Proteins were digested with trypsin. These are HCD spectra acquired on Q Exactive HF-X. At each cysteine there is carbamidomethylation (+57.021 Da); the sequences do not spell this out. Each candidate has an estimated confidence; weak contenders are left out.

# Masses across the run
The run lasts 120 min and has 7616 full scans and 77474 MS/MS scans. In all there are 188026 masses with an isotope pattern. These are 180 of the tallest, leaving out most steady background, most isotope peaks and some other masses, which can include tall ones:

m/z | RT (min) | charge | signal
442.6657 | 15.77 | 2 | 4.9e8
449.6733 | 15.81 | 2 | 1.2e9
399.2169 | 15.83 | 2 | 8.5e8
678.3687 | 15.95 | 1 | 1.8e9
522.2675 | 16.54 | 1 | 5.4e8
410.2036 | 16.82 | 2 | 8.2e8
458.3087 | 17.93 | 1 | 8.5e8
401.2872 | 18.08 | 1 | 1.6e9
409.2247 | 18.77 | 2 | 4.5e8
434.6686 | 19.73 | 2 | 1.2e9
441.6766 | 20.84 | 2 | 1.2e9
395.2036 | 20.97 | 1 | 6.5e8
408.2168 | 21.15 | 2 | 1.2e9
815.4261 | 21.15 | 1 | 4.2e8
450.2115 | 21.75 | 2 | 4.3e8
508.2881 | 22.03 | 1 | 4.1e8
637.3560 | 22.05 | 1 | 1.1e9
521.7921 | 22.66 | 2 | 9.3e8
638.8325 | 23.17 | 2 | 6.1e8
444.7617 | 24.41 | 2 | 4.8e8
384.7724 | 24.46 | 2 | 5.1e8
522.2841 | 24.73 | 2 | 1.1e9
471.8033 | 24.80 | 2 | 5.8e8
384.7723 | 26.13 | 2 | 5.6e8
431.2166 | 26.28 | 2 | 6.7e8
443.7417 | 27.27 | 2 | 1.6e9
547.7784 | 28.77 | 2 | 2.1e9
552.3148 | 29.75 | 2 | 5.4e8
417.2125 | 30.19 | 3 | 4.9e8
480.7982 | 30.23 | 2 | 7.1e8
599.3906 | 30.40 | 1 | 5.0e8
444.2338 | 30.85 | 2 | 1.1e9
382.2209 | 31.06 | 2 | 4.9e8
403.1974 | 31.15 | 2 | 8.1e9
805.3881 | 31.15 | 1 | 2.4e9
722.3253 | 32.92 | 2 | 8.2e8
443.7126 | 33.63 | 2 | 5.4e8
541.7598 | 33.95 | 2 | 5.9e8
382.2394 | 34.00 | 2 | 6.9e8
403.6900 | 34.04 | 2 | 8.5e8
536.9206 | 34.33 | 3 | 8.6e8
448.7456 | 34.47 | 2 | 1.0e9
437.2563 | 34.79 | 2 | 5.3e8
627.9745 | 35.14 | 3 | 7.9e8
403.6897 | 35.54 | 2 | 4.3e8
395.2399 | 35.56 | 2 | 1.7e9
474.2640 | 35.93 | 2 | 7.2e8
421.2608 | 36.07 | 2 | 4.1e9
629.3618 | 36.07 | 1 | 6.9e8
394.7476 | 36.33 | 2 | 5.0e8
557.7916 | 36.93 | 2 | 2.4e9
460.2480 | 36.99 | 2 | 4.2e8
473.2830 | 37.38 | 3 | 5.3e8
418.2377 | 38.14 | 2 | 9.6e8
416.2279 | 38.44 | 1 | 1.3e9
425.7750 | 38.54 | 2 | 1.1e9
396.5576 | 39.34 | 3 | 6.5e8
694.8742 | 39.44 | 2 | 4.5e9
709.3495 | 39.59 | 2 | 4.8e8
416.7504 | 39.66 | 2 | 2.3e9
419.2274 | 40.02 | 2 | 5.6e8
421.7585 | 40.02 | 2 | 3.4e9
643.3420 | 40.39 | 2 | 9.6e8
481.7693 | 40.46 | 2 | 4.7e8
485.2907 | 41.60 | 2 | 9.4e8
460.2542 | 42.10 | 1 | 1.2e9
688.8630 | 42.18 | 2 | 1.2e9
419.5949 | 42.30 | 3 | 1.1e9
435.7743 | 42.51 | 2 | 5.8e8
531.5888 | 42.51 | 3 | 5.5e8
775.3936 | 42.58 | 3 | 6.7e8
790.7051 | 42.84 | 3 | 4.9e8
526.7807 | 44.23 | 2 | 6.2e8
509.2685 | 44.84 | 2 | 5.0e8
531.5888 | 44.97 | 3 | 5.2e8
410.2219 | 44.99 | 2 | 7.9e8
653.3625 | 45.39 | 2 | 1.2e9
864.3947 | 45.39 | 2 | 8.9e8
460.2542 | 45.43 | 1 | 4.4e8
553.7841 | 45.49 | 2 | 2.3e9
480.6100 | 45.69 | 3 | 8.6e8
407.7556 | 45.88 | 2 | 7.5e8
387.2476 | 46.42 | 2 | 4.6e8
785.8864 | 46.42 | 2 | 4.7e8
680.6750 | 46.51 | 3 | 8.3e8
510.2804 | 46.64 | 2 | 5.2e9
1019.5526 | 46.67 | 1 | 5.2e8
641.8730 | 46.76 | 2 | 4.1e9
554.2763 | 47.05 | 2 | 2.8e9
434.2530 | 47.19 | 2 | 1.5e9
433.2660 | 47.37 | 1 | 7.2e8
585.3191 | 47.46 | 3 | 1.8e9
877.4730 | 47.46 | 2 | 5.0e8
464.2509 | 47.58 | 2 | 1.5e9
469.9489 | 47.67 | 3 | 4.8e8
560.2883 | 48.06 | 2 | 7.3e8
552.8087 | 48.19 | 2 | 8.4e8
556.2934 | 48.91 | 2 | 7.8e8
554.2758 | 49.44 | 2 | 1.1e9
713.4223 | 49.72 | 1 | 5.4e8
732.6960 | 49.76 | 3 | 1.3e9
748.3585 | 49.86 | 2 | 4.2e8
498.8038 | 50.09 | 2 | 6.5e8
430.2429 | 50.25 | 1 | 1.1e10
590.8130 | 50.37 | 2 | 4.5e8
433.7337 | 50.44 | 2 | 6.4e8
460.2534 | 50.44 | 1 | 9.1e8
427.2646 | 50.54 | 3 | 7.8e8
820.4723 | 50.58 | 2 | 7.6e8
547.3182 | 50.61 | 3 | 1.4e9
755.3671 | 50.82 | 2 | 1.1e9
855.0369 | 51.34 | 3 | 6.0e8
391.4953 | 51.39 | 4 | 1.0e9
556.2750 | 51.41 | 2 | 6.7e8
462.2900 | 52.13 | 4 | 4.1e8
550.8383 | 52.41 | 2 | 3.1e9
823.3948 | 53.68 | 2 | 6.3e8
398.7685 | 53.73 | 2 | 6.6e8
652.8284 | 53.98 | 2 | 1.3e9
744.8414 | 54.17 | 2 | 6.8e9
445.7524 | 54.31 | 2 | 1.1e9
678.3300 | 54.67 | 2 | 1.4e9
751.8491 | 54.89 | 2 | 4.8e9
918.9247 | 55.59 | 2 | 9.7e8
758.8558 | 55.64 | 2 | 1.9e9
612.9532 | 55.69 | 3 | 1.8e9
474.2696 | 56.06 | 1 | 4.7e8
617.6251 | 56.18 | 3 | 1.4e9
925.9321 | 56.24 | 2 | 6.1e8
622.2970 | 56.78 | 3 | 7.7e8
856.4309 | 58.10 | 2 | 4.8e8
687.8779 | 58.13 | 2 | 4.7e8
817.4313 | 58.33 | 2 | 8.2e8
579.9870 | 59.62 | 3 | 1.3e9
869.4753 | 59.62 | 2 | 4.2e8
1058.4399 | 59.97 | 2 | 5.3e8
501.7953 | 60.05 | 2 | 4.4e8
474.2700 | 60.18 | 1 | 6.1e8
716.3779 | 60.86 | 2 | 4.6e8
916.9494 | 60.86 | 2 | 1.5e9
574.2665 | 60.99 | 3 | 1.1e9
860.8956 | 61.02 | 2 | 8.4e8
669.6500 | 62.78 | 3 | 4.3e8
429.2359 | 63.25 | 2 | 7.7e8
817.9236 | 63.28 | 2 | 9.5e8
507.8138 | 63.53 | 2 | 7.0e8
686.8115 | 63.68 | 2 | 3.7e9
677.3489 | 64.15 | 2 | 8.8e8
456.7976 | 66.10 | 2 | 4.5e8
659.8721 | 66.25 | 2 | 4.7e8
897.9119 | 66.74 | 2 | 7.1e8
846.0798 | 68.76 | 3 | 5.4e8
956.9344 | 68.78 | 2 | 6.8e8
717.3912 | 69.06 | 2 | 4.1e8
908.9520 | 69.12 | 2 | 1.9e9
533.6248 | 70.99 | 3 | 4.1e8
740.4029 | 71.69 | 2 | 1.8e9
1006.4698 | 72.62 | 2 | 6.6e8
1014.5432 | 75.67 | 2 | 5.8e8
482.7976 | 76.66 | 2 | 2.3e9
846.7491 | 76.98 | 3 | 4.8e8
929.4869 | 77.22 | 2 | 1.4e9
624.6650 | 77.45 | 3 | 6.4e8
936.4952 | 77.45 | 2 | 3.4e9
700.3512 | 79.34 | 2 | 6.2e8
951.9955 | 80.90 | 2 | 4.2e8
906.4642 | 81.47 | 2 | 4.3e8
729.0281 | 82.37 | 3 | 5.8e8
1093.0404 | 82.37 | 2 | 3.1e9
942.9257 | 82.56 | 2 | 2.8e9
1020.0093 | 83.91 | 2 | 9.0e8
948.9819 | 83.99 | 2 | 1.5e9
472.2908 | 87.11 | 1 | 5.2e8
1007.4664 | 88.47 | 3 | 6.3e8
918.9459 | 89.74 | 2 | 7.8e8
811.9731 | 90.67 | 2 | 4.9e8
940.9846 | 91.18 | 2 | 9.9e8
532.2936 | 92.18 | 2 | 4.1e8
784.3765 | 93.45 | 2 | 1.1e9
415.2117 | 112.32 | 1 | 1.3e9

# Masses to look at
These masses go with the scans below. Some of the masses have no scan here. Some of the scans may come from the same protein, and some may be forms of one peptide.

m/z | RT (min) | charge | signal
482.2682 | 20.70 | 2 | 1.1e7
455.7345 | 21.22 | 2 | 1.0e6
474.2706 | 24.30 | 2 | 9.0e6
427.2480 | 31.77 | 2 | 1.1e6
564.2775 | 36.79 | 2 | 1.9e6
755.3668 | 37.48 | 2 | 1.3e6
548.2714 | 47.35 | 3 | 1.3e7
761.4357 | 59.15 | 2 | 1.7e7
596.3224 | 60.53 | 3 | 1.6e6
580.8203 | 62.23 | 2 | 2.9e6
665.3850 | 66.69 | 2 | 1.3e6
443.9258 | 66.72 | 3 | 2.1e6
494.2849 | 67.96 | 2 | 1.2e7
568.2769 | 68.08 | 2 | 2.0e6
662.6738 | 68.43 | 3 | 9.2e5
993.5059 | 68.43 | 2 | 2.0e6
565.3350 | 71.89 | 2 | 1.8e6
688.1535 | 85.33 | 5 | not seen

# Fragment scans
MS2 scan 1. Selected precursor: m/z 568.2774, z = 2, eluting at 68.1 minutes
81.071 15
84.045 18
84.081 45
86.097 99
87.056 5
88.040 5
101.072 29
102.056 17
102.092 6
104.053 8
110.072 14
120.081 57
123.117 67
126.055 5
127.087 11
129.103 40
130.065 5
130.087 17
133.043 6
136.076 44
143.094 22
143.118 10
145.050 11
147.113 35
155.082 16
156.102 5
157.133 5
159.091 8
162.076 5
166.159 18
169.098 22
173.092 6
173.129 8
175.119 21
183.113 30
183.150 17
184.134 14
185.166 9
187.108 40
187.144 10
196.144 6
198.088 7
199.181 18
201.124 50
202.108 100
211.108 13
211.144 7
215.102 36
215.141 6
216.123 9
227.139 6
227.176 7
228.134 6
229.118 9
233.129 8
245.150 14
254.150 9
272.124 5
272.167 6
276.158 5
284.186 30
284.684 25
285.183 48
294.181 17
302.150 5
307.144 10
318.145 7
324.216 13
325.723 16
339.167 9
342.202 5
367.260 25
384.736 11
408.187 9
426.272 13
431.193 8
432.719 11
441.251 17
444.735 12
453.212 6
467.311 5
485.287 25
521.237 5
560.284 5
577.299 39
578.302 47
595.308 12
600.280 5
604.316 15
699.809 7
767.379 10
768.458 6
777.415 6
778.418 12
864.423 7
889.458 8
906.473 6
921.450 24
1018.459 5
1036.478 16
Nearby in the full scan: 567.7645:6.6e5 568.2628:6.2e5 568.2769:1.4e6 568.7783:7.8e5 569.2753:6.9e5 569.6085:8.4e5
Plausible peptides:
#1 VDGPYYFFK - very strong
Identified fragments:
- immonium F, 120.081
- immonium K-NH3, 84.081
- immonium Y, 136.076
- a2, 187.108
- y1-H2O, 129.103
- b2, 215.102
- y1, 147.113
- y7, 921.450
- y3, 441.251
- y2, 294.181
- y1-NH3, 130.087
- y8, 1036.478
- y4, 604.316
- y6^2+, 432.719
- y5, 767.379
- y6, 864.423
- int. GPY, 318.145
- y8-H2O, 1018.459
- b3, 272.124
- immonium D, 88.040

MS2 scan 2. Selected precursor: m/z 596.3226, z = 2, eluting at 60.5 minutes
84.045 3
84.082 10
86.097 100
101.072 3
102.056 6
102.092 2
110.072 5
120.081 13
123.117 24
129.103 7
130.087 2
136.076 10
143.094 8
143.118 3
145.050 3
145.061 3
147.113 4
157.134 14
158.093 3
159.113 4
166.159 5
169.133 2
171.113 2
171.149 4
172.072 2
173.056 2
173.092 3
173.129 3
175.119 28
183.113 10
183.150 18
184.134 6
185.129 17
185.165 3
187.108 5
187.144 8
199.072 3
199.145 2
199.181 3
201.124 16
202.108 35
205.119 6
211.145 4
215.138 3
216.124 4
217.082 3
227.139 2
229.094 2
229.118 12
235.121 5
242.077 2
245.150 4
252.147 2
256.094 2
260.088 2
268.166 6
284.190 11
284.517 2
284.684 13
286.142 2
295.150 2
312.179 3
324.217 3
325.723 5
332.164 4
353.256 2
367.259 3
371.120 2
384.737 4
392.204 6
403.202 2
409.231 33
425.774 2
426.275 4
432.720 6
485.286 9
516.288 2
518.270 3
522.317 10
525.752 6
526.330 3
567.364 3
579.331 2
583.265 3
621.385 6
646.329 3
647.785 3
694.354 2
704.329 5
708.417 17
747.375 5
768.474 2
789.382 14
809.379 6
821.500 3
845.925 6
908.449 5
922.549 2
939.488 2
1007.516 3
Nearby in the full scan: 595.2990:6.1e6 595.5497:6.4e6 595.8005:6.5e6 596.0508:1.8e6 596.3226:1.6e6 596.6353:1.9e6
Plausible peptides:
#1 ALVVDDASFVR - strong
Identified fragments:
- immonium L/I, 86.097
- y1, 175.119
- b2, 185.129
- a2, 157.134
- immonium F, 120.081
- y7, 809.379
- y8, 908.449
- y9, 1007.516
- y1-NH3, 158.093
- y5, 579.331
- y6, 694.354
Apparently also in the isolation window: LDGSEFSNRYDTATISVLPHR, charge 4, m/z 595.30; its peaks: b2 229.118, b3 286.142, y2 312.179, y3 409.231, y4 522.317, y5 621.385, y6 708.417, y7 821.500, y8 922.549

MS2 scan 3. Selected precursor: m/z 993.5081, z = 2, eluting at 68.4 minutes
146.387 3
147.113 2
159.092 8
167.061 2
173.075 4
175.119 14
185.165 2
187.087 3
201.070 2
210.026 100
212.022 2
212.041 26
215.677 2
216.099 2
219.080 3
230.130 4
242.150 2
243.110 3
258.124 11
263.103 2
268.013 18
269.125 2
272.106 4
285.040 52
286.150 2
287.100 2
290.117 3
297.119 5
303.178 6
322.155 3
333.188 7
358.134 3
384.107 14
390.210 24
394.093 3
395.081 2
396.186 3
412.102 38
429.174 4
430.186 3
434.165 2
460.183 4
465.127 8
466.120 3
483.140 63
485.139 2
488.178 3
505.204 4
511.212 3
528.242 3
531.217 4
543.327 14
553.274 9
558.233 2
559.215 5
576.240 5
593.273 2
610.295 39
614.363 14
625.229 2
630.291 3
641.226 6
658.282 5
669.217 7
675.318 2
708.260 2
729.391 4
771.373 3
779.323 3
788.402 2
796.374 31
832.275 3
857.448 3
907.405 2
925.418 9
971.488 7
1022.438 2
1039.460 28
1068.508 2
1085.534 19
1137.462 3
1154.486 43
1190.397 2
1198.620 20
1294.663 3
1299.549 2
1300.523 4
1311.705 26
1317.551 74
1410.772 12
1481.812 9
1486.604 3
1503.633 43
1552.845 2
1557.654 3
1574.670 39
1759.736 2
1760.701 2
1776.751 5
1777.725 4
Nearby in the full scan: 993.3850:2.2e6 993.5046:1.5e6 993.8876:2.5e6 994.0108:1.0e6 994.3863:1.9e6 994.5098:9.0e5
Plausible peptides:
#1 FDGNAAVLLNNQDAPIGTR - very strong
Identified fragments:
- y12, 1311.705
- y11, 1198.620
- y10, 1085.534
- y5, 543.327
- y6, 614.363
- y1, 175.119
- y13, 1410.772
- y14, 1481.812
- y9, 971.488
- y3, 333.188
- b7-NH3, 658.282
- b6-NH3, 559.215
- b6, 576.240
- y7, 729.391
- b5, 505.204
- y8, 857.448
- b5-NH3, 488.178
- y12-NH3, 1294.663
- b8-NH3, 771.373
- y10-NH3, 1068.508
- b7, 675.318
- b4, 434.165
- b8, 788.402
- y15, 1552.845
- b6-H2O, 558.233
- b2, 263.103

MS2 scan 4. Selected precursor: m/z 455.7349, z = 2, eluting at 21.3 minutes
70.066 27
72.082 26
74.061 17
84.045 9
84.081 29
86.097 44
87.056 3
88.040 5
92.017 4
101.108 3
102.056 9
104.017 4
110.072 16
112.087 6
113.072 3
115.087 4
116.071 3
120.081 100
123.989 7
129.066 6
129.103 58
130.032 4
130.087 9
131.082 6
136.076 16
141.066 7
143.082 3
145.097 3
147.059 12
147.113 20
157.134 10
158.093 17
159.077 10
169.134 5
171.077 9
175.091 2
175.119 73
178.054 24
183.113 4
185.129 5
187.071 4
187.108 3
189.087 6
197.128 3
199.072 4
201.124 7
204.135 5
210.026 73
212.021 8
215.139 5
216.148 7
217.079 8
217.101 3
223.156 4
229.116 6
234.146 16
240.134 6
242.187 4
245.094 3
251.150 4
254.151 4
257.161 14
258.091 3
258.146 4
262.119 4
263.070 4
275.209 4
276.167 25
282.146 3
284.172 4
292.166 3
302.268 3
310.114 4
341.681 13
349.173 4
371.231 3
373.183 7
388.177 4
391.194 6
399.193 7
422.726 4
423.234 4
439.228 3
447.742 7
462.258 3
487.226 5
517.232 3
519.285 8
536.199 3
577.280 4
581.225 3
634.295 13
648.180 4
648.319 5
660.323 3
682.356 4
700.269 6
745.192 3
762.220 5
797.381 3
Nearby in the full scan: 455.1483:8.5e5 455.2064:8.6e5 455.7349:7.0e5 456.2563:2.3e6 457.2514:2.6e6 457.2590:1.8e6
Plausible peptides:
#1 IDYKDTR - very strong
Identified fragments:
- y1, 175.119
- immonium L/I, 86.097
- immonium K-NH3, 84.081
- y2, 276.167
- immonium T, 74.061
- y1-NH3, 158.093
- immonium Y, 136.076
- y5^2+, 341.681
- y4, 519.285
- y3-H2O, 373.183
- y6^2+, 399.193
- a2, 201.124
- b2, 229.116
- y3, 391.194
- immonium R-NH3, 112.087
- immonium D, 88.040
- y5, 682.356
- y6, 797.381
- immonium K, 101.108

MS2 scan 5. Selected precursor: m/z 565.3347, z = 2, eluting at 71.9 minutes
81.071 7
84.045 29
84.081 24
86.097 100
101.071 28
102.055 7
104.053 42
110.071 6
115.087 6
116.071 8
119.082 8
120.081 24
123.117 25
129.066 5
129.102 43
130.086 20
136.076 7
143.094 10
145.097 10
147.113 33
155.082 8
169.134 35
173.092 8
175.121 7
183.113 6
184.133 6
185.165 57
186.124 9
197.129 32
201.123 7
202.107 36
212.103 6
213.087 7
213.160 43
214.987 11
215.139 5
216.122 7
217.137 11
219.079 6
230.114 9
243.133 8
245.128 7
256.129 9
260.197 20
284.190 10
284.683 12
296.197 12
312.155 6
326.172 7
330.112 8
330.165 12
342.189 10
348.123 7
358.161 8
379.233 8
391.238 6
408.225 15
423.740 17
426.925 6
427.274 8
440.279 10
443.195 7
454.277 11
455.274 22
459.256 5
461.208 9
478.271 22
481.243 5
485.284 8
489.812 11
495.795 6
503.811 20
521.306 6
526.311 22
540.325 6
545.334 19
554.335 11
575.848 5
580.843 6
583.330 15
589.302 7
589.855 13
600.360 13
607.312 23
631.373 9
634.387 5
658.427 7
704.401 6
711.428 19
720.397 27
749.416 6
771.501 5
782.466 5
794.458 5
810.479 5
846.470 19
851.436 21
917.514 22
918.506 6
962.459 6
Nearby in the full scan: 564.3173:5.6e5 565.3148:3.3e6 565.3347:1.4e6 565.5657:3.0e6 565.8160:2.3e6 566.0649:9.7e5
Plausible peptides:
#1 VLAPDLIGFGK - very strong
Identified fragments:
- immonium L/I, 86.097
- a2, 185.165
- b2, 213.160
- y1-H2O, 129.102
- y1, 147.113
- immonium K-NH3, 84.081
- immonium F, 120.081
- y9, 917.514
- b5-H2O, 478.271
- y1-NH3, 130.086
- y8, 846.470
- y8^2+, 423.740
- y4, 408.225
- y2-H2O, 186.124
- int. PDL, 326.172
- y7, 749.416
- y5, 521.306
- y9^2+, 459.256
- y6, 634.387
Apparently also in the isolation window: RANIAGKPVVTATQMLESMIK, charge 4, m/z 565.31; its peaks: y2 260.197, b3 342.189, y3 391.238, b4 455.274, b5 526.311, b6 583.330, y5 607.312, b7 711.428, y6 720.397, y7 851.436

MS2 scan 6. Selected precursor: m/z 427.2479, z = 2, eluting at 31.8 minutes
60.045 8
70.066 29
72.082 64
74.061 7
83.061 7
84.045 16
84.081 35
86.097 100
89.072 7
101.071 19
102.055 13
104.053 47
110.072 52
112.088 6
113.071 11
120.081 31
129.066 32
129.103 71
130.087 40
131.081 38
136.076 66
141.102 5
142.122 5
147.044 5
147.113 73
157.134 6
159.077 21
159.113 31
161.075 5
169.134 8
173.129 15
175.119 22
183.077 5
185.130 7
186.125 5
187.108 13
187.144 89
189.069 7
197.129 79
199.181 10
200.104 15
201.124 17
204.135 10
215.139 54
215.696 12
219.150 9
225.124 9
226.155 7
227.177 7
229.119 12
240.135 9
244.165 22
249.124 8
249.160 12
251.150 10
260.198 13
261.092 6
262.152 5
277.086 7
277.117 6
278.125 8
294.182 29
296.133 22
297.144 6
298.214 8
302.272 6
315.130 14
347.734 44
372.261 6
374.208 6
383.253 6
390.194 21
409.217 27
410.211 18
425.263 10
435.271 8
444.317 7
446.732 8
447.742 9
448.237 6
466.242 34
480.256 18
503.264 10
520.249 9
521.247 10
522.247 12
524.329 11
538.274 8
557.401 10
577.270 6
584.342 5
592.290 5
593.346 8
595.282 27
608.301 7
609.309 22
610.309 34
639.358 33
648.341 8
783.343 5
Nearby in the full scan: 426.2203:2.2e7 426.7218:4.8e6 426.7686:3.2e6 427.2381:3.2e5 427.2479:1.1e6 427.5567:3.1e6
Plausible peptides:
#1 TLDVHLR - strong
Identified fragments:
- immonium L/I, 86.097
- a2, 187.144
- b2-H2O, 197.129
- immonium V, 72.082
- b2, 215.139
- immonium H, 110.072
- y5, 639.358
- y1, 175.119
- y4, 524.329
- y3, 425.263
- a1, 74.061
- immonium R-NH3, 112.088
Apparently also in the isolation window: SAHIALLK, charge 2, m/z 426.77; its peaks: y1 147.113, b2 159.077, y2 260.198, b3 296.133, b4 409.217, y4 444.317, b5 480.256, y5 557.401

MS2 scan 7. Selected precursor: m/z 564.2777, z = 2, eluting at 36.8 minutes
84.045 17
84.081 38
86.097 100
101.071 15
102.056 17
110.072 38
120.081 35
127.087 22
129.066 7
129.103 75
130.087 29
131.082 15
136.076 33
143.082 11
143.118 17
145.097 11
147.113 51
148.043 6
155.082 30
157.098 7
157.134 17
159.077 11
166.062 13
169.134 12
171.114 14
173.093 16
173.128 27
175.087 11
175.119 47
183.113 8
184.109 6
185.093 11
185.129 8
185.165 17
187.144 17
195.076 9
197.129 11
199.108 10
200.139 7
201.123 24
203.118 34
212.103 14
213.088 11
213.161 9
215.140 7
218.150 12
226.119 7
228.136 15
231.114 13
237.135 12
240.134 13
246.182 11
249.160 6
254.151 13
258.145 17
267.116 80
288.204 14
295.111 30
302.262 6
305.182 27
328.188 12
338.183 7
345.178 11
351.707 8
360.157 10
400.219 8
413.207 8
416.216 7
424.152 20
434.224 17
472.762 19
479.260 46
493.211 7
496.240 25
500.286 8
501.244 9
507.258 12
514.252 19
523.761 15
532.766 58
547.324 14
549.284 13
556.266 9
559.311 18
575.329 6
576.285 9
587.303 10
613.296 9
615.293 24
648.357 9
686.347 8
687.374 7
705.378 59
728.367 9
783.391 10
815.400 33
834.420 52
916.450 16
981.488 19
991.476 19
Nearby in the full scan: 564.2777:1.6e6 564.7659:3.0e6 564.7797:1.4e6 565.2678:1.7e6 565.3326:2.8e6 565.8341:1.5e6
Plausible peptides:
#1 NPTSINYYR - very strong
Identified fragments:
- immonium L/I, 86.097
- y1, 175.119
- immonium Y, 136.076
- y6, 815.400
- b5-NH3, 496.240
- y4, 615.293
- y7, 916.450
- b2, 212.103
- y8^2+, 507.258
- y5, 728.367
- b2-NH3, 195.076
- y3, 501.244
- y2, 338.183
- a2, 184.109
Apparently also in the isolation window: M(ox)FEGTLESAK, charge 2, m/z 564.77; its peaks: y1 147.113, y2 218.150, b2 295.111, y3 305.182, b3 424.152, y4 434.224, y6 648.357, y7 705.378, y8 834.420, y9 981.488

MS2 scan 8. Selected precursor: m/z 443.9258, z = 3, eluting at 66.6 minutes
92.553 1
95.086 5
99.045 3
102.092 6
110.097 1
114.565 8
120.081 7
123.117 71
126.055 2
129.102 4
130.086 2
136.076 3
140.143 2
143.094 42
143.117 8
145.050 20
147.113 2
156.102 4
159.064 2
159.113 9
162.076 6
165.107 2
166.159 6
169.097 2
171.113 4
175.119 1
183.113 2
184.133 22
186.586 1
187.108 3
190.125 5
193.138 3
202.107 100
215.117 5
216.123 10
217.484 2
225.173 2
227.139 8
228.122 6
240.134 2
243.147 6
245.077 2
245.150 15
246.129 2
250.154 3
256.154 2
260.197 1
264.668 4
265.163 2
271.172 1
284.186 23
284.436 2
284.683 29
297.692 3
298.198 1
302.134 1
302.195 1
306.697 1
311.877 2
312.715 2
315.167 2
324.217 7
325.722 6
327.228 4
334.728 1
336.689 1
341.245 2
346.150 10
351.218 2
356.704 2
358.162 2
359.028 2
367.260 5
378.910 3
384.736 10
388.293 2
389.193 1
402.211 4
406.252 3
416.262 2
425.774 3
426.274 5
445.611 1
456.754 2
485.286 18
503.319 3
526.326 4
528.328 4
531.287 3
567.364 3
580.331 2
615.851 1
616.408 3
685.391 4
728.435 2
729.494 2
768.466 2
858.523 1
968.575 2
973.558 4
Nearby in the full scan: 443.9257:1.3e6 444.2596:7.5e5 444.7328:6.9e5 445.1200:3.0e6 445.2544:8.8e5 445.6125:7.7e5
Plausible peptides:
#1 VASVDELIDKLK - strong
Identified fragments:
- a2, 143.117
- y8, 973.558
- y1-H2O, 129.102
- b2, 171.113
- y5, 616.408
- y4, 503.319
- y1, 147.113
- y3, 388.293
- b3-H2O, 240.134
- y1-NH3, 130.086
- y10^2+, 580.331
- y2, 260.197
- y7, 858.523
- y11^2+, 615.851

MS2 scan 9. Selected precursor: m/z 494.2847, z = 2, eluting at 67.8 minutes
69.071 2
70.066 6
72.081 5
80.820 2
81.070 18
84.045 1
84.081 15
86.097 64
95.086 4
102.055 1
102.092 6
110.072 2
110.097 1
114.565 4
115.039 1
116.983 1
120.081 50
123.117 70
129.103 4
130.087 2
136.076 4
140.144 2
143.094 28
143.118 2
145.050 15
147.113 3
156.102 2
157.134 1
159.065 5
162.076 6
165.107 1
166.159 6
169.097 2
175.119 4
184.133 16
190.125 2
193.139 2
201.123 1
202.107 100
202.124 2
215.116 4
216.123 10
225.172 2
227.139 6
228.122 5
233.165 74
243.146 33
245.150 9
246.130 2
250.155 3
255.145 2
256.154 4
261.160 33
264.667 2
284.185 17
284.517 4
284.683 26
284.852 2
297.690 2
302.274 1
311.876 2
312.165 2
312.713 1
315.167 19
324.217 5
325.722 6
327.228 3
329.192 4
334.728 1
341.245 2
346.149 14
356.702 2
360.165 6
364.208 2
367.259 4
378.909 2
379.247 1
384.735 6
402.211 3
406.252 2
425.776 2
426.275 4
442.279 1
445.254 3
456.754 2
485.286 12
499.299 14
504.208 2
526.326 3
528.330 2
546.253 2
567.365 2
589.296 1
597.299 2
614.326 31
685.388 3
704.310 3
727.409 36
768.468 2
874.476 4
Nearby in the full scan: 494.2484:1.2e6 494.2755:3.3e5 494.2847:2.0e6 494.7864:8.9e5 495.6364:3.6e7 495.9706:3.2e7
Plausible peptides: none found

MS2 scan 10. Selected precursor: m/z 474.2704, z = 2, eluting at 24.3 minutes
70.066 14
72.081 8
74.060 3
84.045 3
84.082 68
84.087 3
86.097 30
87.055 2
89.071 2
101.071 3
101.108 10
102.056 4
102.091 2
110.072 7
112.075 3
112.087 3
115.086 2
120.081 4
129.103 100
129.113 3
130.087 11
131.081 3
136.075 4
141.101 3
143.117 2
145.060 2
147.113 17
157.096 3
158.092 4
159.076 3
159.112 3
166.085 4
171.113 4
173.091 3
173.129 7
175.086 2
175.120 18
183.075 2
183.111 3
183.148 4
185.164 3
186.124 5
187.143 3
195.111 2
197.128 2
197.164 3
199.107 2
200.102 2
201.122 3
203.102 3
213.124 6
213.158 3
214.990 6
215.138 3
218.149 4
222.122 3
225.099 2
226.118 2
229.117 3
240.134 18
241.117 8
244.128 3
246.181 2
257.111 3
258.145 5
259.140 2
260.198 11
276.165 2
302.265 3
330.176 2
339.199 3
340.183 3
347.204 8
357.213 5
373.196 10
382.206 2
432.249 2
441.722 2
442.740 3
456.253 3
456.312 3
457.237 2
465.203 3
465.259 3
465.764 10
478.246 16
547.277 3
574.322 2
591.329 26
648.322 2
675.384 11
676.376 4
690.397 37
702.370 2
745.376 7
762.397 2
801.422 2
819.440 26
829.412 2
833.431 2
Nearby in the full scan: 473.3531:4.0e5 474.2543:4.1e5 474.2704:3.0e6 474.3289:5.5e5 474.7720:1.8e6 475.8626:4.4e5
Plausible peptides:
#1 KEVLMATR - very strong
Identified fragments:
- immonium K-NH3, 84.082
- y6, 690.397
- immonium L/I, 86.097
- y7, 819.440
- y5, 591.329
- y1, 175.120
- b2-H2O, 240.134
- y4, 478.246
- a1, 101.108
- precursor-NH3^2+, 465.764
- b2-NH3, 241.117
- y3, 347.204
- immonium V, 72.081
- b2, 258.145
- b3, 357.213
- immonium E, 102.056
- y1-NH3, 158.092
- immonium R, 129.113
- immonium T, 74.060
- b3-NH3, 340.183
- immonium R-NH3, 112.087
- b3-H2O, 339.199
- immonium E-H2O, 84.045
- y2, 276.165
- y3-NH3, 330.176
- y7-H2O, 801.422
- y2-NH3, 259.140

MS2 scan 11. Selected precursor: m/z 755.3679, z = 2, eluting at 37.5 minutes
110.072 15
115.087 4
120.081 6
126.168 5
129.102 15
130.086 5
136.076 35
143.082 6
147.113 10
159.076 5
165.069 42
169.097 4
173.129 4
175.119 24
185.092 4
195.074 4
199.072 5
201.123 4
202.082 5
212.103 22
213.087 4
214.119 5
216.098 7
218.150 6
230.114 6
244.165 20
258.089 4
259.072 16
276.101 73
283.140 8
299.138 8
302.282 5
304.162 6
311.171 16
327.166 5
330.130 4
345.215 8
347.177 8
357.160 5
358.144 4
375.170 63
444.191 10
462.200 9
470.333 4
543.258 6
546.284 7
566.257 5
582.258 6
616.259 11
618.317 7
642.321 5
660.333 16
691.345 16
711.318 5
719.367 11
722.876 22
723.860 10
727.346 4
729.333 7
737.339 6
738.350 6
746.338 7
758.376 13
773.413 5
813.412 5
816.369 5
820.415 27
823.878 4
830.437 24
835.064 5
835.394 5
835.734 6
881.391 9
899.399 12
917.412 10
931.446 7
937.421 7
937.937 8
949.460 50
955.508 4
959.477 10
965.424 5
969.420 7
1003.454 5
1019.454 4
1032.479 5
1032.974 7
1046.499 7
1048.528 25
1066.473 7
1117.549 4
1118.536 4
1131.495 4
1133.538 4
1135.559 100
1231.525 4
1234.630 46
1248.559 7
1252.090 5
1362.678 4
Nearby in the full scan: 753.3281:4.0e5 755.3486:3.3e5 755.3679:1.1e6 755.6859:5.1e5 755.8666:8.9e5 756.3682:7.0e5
Plausible peptides:
#1 M(ox)QVSVETTSNIER - strong
Identified fragments:
- y10, 1135.559
- b2, 276.101
- b3, 375.170
- y8, 949.460
- y11, 1234.630
- y7, 820.415
- y9, 1048.528
- y1, 175.119
- b2-CH4SO, 212.103
- b3-CH4SO, 311.171
- b2-NH3, 259.072
- y6, 719.367
- b4-H2O, 444.191
- b4, 462.200
- a3, 347.177
- y5, 618.317
- y8-H2O, 931.446
- y2, 304.162
- b5-H2O, 543.258
- b3-H2O, 357.160
- int. SN, 202.082
- y10-H2O, 1117.549
- b3-NH3, 358.144
- b2-H2O, 258.089
- y10-NH3, 1118.536
- y12, 1362.678

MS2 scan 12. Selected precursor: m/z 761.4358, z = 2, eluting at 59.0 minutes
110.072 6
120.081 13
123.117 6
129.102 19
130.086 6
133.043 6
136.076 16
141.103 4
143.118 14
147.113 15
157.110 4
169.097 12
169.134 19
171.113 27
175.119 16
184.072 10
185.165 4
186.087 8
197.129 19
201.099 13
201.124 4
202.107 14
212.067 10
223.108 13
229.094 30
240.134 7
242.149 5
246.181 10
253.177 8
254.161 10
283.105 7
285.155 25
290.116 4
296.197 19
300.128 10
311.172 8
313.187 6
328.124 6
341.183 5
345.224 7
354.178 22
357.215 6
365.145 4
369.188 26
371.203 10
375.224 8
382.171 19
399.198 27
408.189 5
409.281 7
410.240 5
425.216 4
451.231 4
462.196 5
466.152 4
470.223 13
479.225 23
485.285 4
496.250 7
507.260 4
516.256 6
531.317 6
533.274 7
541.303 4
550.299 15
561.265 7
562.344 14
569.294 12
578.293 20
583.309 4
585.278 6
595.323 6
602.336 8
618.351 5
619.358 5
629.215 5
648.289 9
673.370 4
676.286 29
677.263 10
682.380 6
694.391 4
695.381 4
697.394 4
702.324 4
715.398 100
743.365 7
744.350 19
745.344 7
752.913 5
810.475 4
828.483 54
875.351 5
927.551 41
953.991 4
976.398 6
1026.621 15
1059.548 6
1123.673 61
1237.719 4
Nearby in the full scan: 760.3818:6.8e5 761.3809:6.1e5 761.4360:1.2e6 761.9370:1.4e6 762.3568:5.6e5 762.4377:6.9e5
Plausible peptides:
#1 VANNPVVLPSGVEVK - very strong
Identified fragments:
- y7, 715.398
- y11, 1123.673
- y8, 828.483
- y9, 927.551
- int. NN, 229.094
- b4, 399.198
- b2, 171.113
- b3, 285.155
- b5-NH3, 479.225
- b6-NH3, 578.293
- y1-H2O, 129.102
- b4-NH3, 382.171
- int. PV-CO, 169.134
- int. PV, 197.129
- int. PVV, 296.197
- y1, 147.113
- y10, 1026.621
- y11^2+, 562.344
- a2, 143.118
- int. PSGVE, 470.223
- int. NN-CO, 201.099
- int. PSGVEV, 569.294
- a4, 371.203
- y2, 246.181
- y3, 375.224
- int. AN, 186.087
- int. NPV, 311.172
- int. PVVL, 409.281
- b5, 496.250
- y3-H2O, 357.215
- y1-NH3, 130.086
- b6, 595.323
- y5, 531.317
- int. NPVV, 410.240
- y12^2+, 619.358
- int. PSGV, 341.183
- y6, 618.351
- int. NNPV, 425.216
- y12, 1237.719
- b7, 694.391
- y7-H2O, 697.394
- y8-H2O, 810.475

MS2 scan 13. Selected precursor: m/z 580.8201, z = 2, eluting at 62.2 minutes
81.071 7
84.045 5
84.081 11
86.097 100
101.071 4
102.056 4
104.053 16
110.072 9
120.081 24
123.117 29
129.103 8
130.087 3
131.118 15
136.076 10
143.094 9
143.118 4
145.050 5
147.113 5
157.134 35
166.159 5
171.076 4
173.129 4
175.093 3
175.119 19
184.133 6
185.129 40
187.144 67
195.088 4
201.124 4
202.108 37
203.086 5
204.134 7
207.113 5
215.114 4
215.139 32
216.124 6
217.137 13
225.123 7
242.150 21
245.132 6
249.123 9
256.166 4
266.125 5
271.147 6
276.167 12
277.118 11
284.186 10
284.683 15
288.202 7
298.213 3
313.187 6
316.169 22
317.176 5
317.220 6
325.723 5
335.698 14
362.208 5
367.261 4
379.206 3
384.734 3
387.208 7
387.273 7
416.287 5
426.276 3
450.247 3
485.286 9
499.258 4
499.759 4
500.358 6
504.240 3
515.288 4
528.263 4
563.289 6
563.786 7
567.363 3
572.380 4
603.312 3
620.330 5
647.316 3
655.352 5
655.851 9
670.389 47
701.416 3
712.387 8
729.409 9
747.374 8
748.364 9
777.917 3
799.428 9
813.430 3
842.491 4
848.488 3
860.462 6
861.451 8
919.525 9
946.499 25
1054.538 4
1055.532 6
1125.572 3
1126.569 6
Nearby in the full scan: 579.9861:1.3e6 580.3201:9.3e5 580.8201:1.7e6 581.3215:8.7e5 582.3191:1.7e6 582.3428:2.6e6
Plausible peptides:
#1 TLFEPGEIVR - very strong
Identified fragments:
- immonium L/I, 86.097
- a2, 187.144
- y6, 670.389
- b2, 215.139
- y8, 946.499
- immonium F, 120.081
- y1, 175.119
- y6^2+, 335.698
- y7, 799.428
- y3, 387.273
- b3, 362.208
- immonium E-H2O, 84.045
- immonium E, 102.056
Apparently also in the isolation window: LQAFEGVVIGK, charge 2, m/z 580.84; its peaks: y1 147.113, y2 204.134, b2 242.150, b3 313.187, y3 317.220, y4 416.287, y6 572.380, y7 701.416, y8 848.488, y9 919.525

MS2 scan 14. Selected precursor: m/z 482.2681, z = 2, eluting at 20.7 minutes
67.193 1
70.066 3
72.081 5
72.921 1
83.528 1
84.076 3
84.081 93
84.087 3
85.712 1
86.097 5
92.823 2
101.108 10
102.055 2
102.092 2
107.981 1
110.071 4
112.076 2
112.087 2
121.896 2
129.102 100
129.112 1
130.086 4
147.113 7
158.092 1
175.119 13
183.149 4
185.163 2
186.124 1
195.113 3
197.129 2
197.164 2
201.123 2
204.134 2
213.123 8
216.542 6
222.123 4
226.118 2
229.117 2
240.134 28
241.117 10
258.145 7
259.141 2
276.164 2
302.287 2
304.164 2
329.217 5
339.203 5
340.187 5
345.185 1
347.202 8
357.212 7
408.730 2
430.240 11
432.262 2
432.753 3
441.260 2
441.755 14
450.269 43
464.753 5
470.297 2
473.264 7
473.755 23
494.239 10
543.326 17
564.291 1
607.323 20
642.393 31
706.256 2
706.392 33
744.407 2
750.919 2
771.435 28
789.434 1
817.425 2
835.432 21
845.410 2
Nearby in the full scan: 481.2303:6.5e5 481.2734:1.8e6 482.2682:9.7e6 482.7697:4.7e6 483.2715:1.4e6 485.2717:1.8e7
Against scan 10, the neutral mass is about 16.00 Da heavier. Shared peaks include scan 10's b2, b3, y1, y2 and y3. Moved by the same mass: that scan's y4 to 494.239, y5 to 607.323, y6 to 706.392, y7 to 835.432.
Plausible peptides:
#1 KEVLM(ox)ATR - very strong
Identified fragments:
- immonium K-NH3, 84.081
- precursor-CH4SO^2+, 450.269
- y6, 706.392
- y6-CH4SO, 642.393
- b2-H2O, 240.134
- y7-CH4SO, 771.435
- precursor-NH3^2+, 473.755
- y7, 835.432
- y5, 607.323
- y5-CH4SO, 543.326
- y1, 175.119
- y4-CH4SO, 430.240
- y4, 494.239
- a1, 101.108
- b2-NH3, 241.117
- y3, 347.202
- b2, 258.145
- precursor-H2O^2+, 473.264
- b3, 357.212
- b3-NH3, 340.187
- b3-H2O, 339.203
- a3, 329.217
- immonium V, 72.081
- immonium L/I, 86.097
- y2, 276.164
- y7-H2O, 817.425
- y5^2+, 304.164
- immonium R-NH3, 112.087
- immonium E, 102.055
- b4, 470.297
- y2-NH3, 259.141
- y1-NH3, 158.092
- immonium R, 129.112
- y6-NH3^2+, 345.185

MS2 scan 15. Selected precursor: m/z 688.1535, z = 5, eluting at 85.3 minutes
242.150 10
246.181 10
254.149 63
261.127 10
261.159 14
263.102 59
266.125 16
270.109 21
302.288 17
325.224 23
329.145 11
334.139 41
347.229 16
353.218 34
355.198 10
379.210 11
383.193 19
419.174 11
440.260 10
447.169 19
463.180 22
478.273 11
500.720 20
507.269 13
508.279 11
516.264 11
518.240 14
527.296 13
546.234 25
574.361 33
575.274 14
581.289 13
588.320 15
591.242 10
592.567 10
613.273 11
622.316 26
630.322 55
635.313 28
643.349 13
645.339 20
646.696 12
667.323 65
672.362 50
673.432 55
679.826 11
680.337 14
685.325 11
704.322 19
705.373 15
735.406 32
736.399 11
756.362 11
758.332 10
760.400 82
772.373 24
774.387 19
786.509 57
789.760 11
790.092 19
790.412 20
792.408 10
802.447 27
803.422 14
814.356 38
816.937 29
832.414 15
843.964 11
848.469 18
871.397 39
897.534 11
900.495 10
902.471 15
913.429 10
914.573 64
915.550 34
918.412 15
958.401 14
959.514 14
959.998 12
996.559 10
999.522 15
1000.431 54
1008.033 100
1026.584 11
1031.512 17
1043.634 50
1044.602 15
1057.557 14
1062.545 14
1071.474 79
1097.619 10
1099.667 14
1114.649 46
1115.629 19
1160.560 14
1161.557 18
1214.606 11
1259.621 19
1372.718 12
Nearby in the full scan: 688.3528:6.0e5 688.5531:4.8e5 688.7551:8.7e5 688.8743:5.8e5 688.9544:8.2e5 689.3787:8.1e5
Plausible peptides:
#1 LFPGKETFILDFINDAQDILDSFLPYYNK - very weak
Identified fragments:
- y10^2+, 630.322
- b6, 672.362
- y10, 1259.621
- y8, 1031.512
- b8-H2O, 902.471
- b2, 261.159
- y11, 1372.718
- y8^2+, 516.264
- b9-H2O^2+, 508.279
Apparently also in the isolation window: AGHLVFIIETLVHPDFTR, charge 3, m/z 689.05; its peaks: b3 266.125, b4 379.210, b5 478.273, y5 635.313, y6 772.373, y10 1214.606

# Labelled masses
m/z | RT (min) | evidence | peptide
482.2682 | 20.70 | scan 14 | KEVLM(ox)ATR
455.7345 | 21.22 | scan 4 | IDYKDTR
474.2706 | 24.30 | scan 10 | KEVLMATR
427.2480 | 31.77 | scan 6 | TLDVHLR
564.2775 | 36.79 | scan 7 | NPTSINYYR
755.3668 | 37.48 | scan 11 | M(ox)QVSVETTSNIER
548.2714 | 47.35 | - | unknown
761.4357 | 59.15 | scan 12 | VANNPVVLPSGVEVK
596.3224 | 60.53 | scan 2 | ALVVDDASFVR
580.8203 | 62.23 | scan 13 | TLFEPGEIVR
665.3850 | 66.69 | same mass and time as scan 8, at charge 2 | VASVDELIDKLK
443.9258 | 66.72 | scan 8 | VASVDELIDKLK
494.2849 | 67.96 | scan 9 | unknown
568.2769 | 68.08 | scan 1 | VDGPYYFFK
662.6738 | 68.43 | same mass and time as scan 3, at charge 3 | FDGNAAVLLNNQDAPIGTR
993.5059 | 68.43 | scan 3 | FDGNAAVLLNNQDAPIGTR
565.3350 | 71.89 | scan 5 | VLAPDLIGFGK
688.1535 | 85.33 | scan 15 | LFPGKETFILDFINDAQDILDSFLPYYNK (only a guess)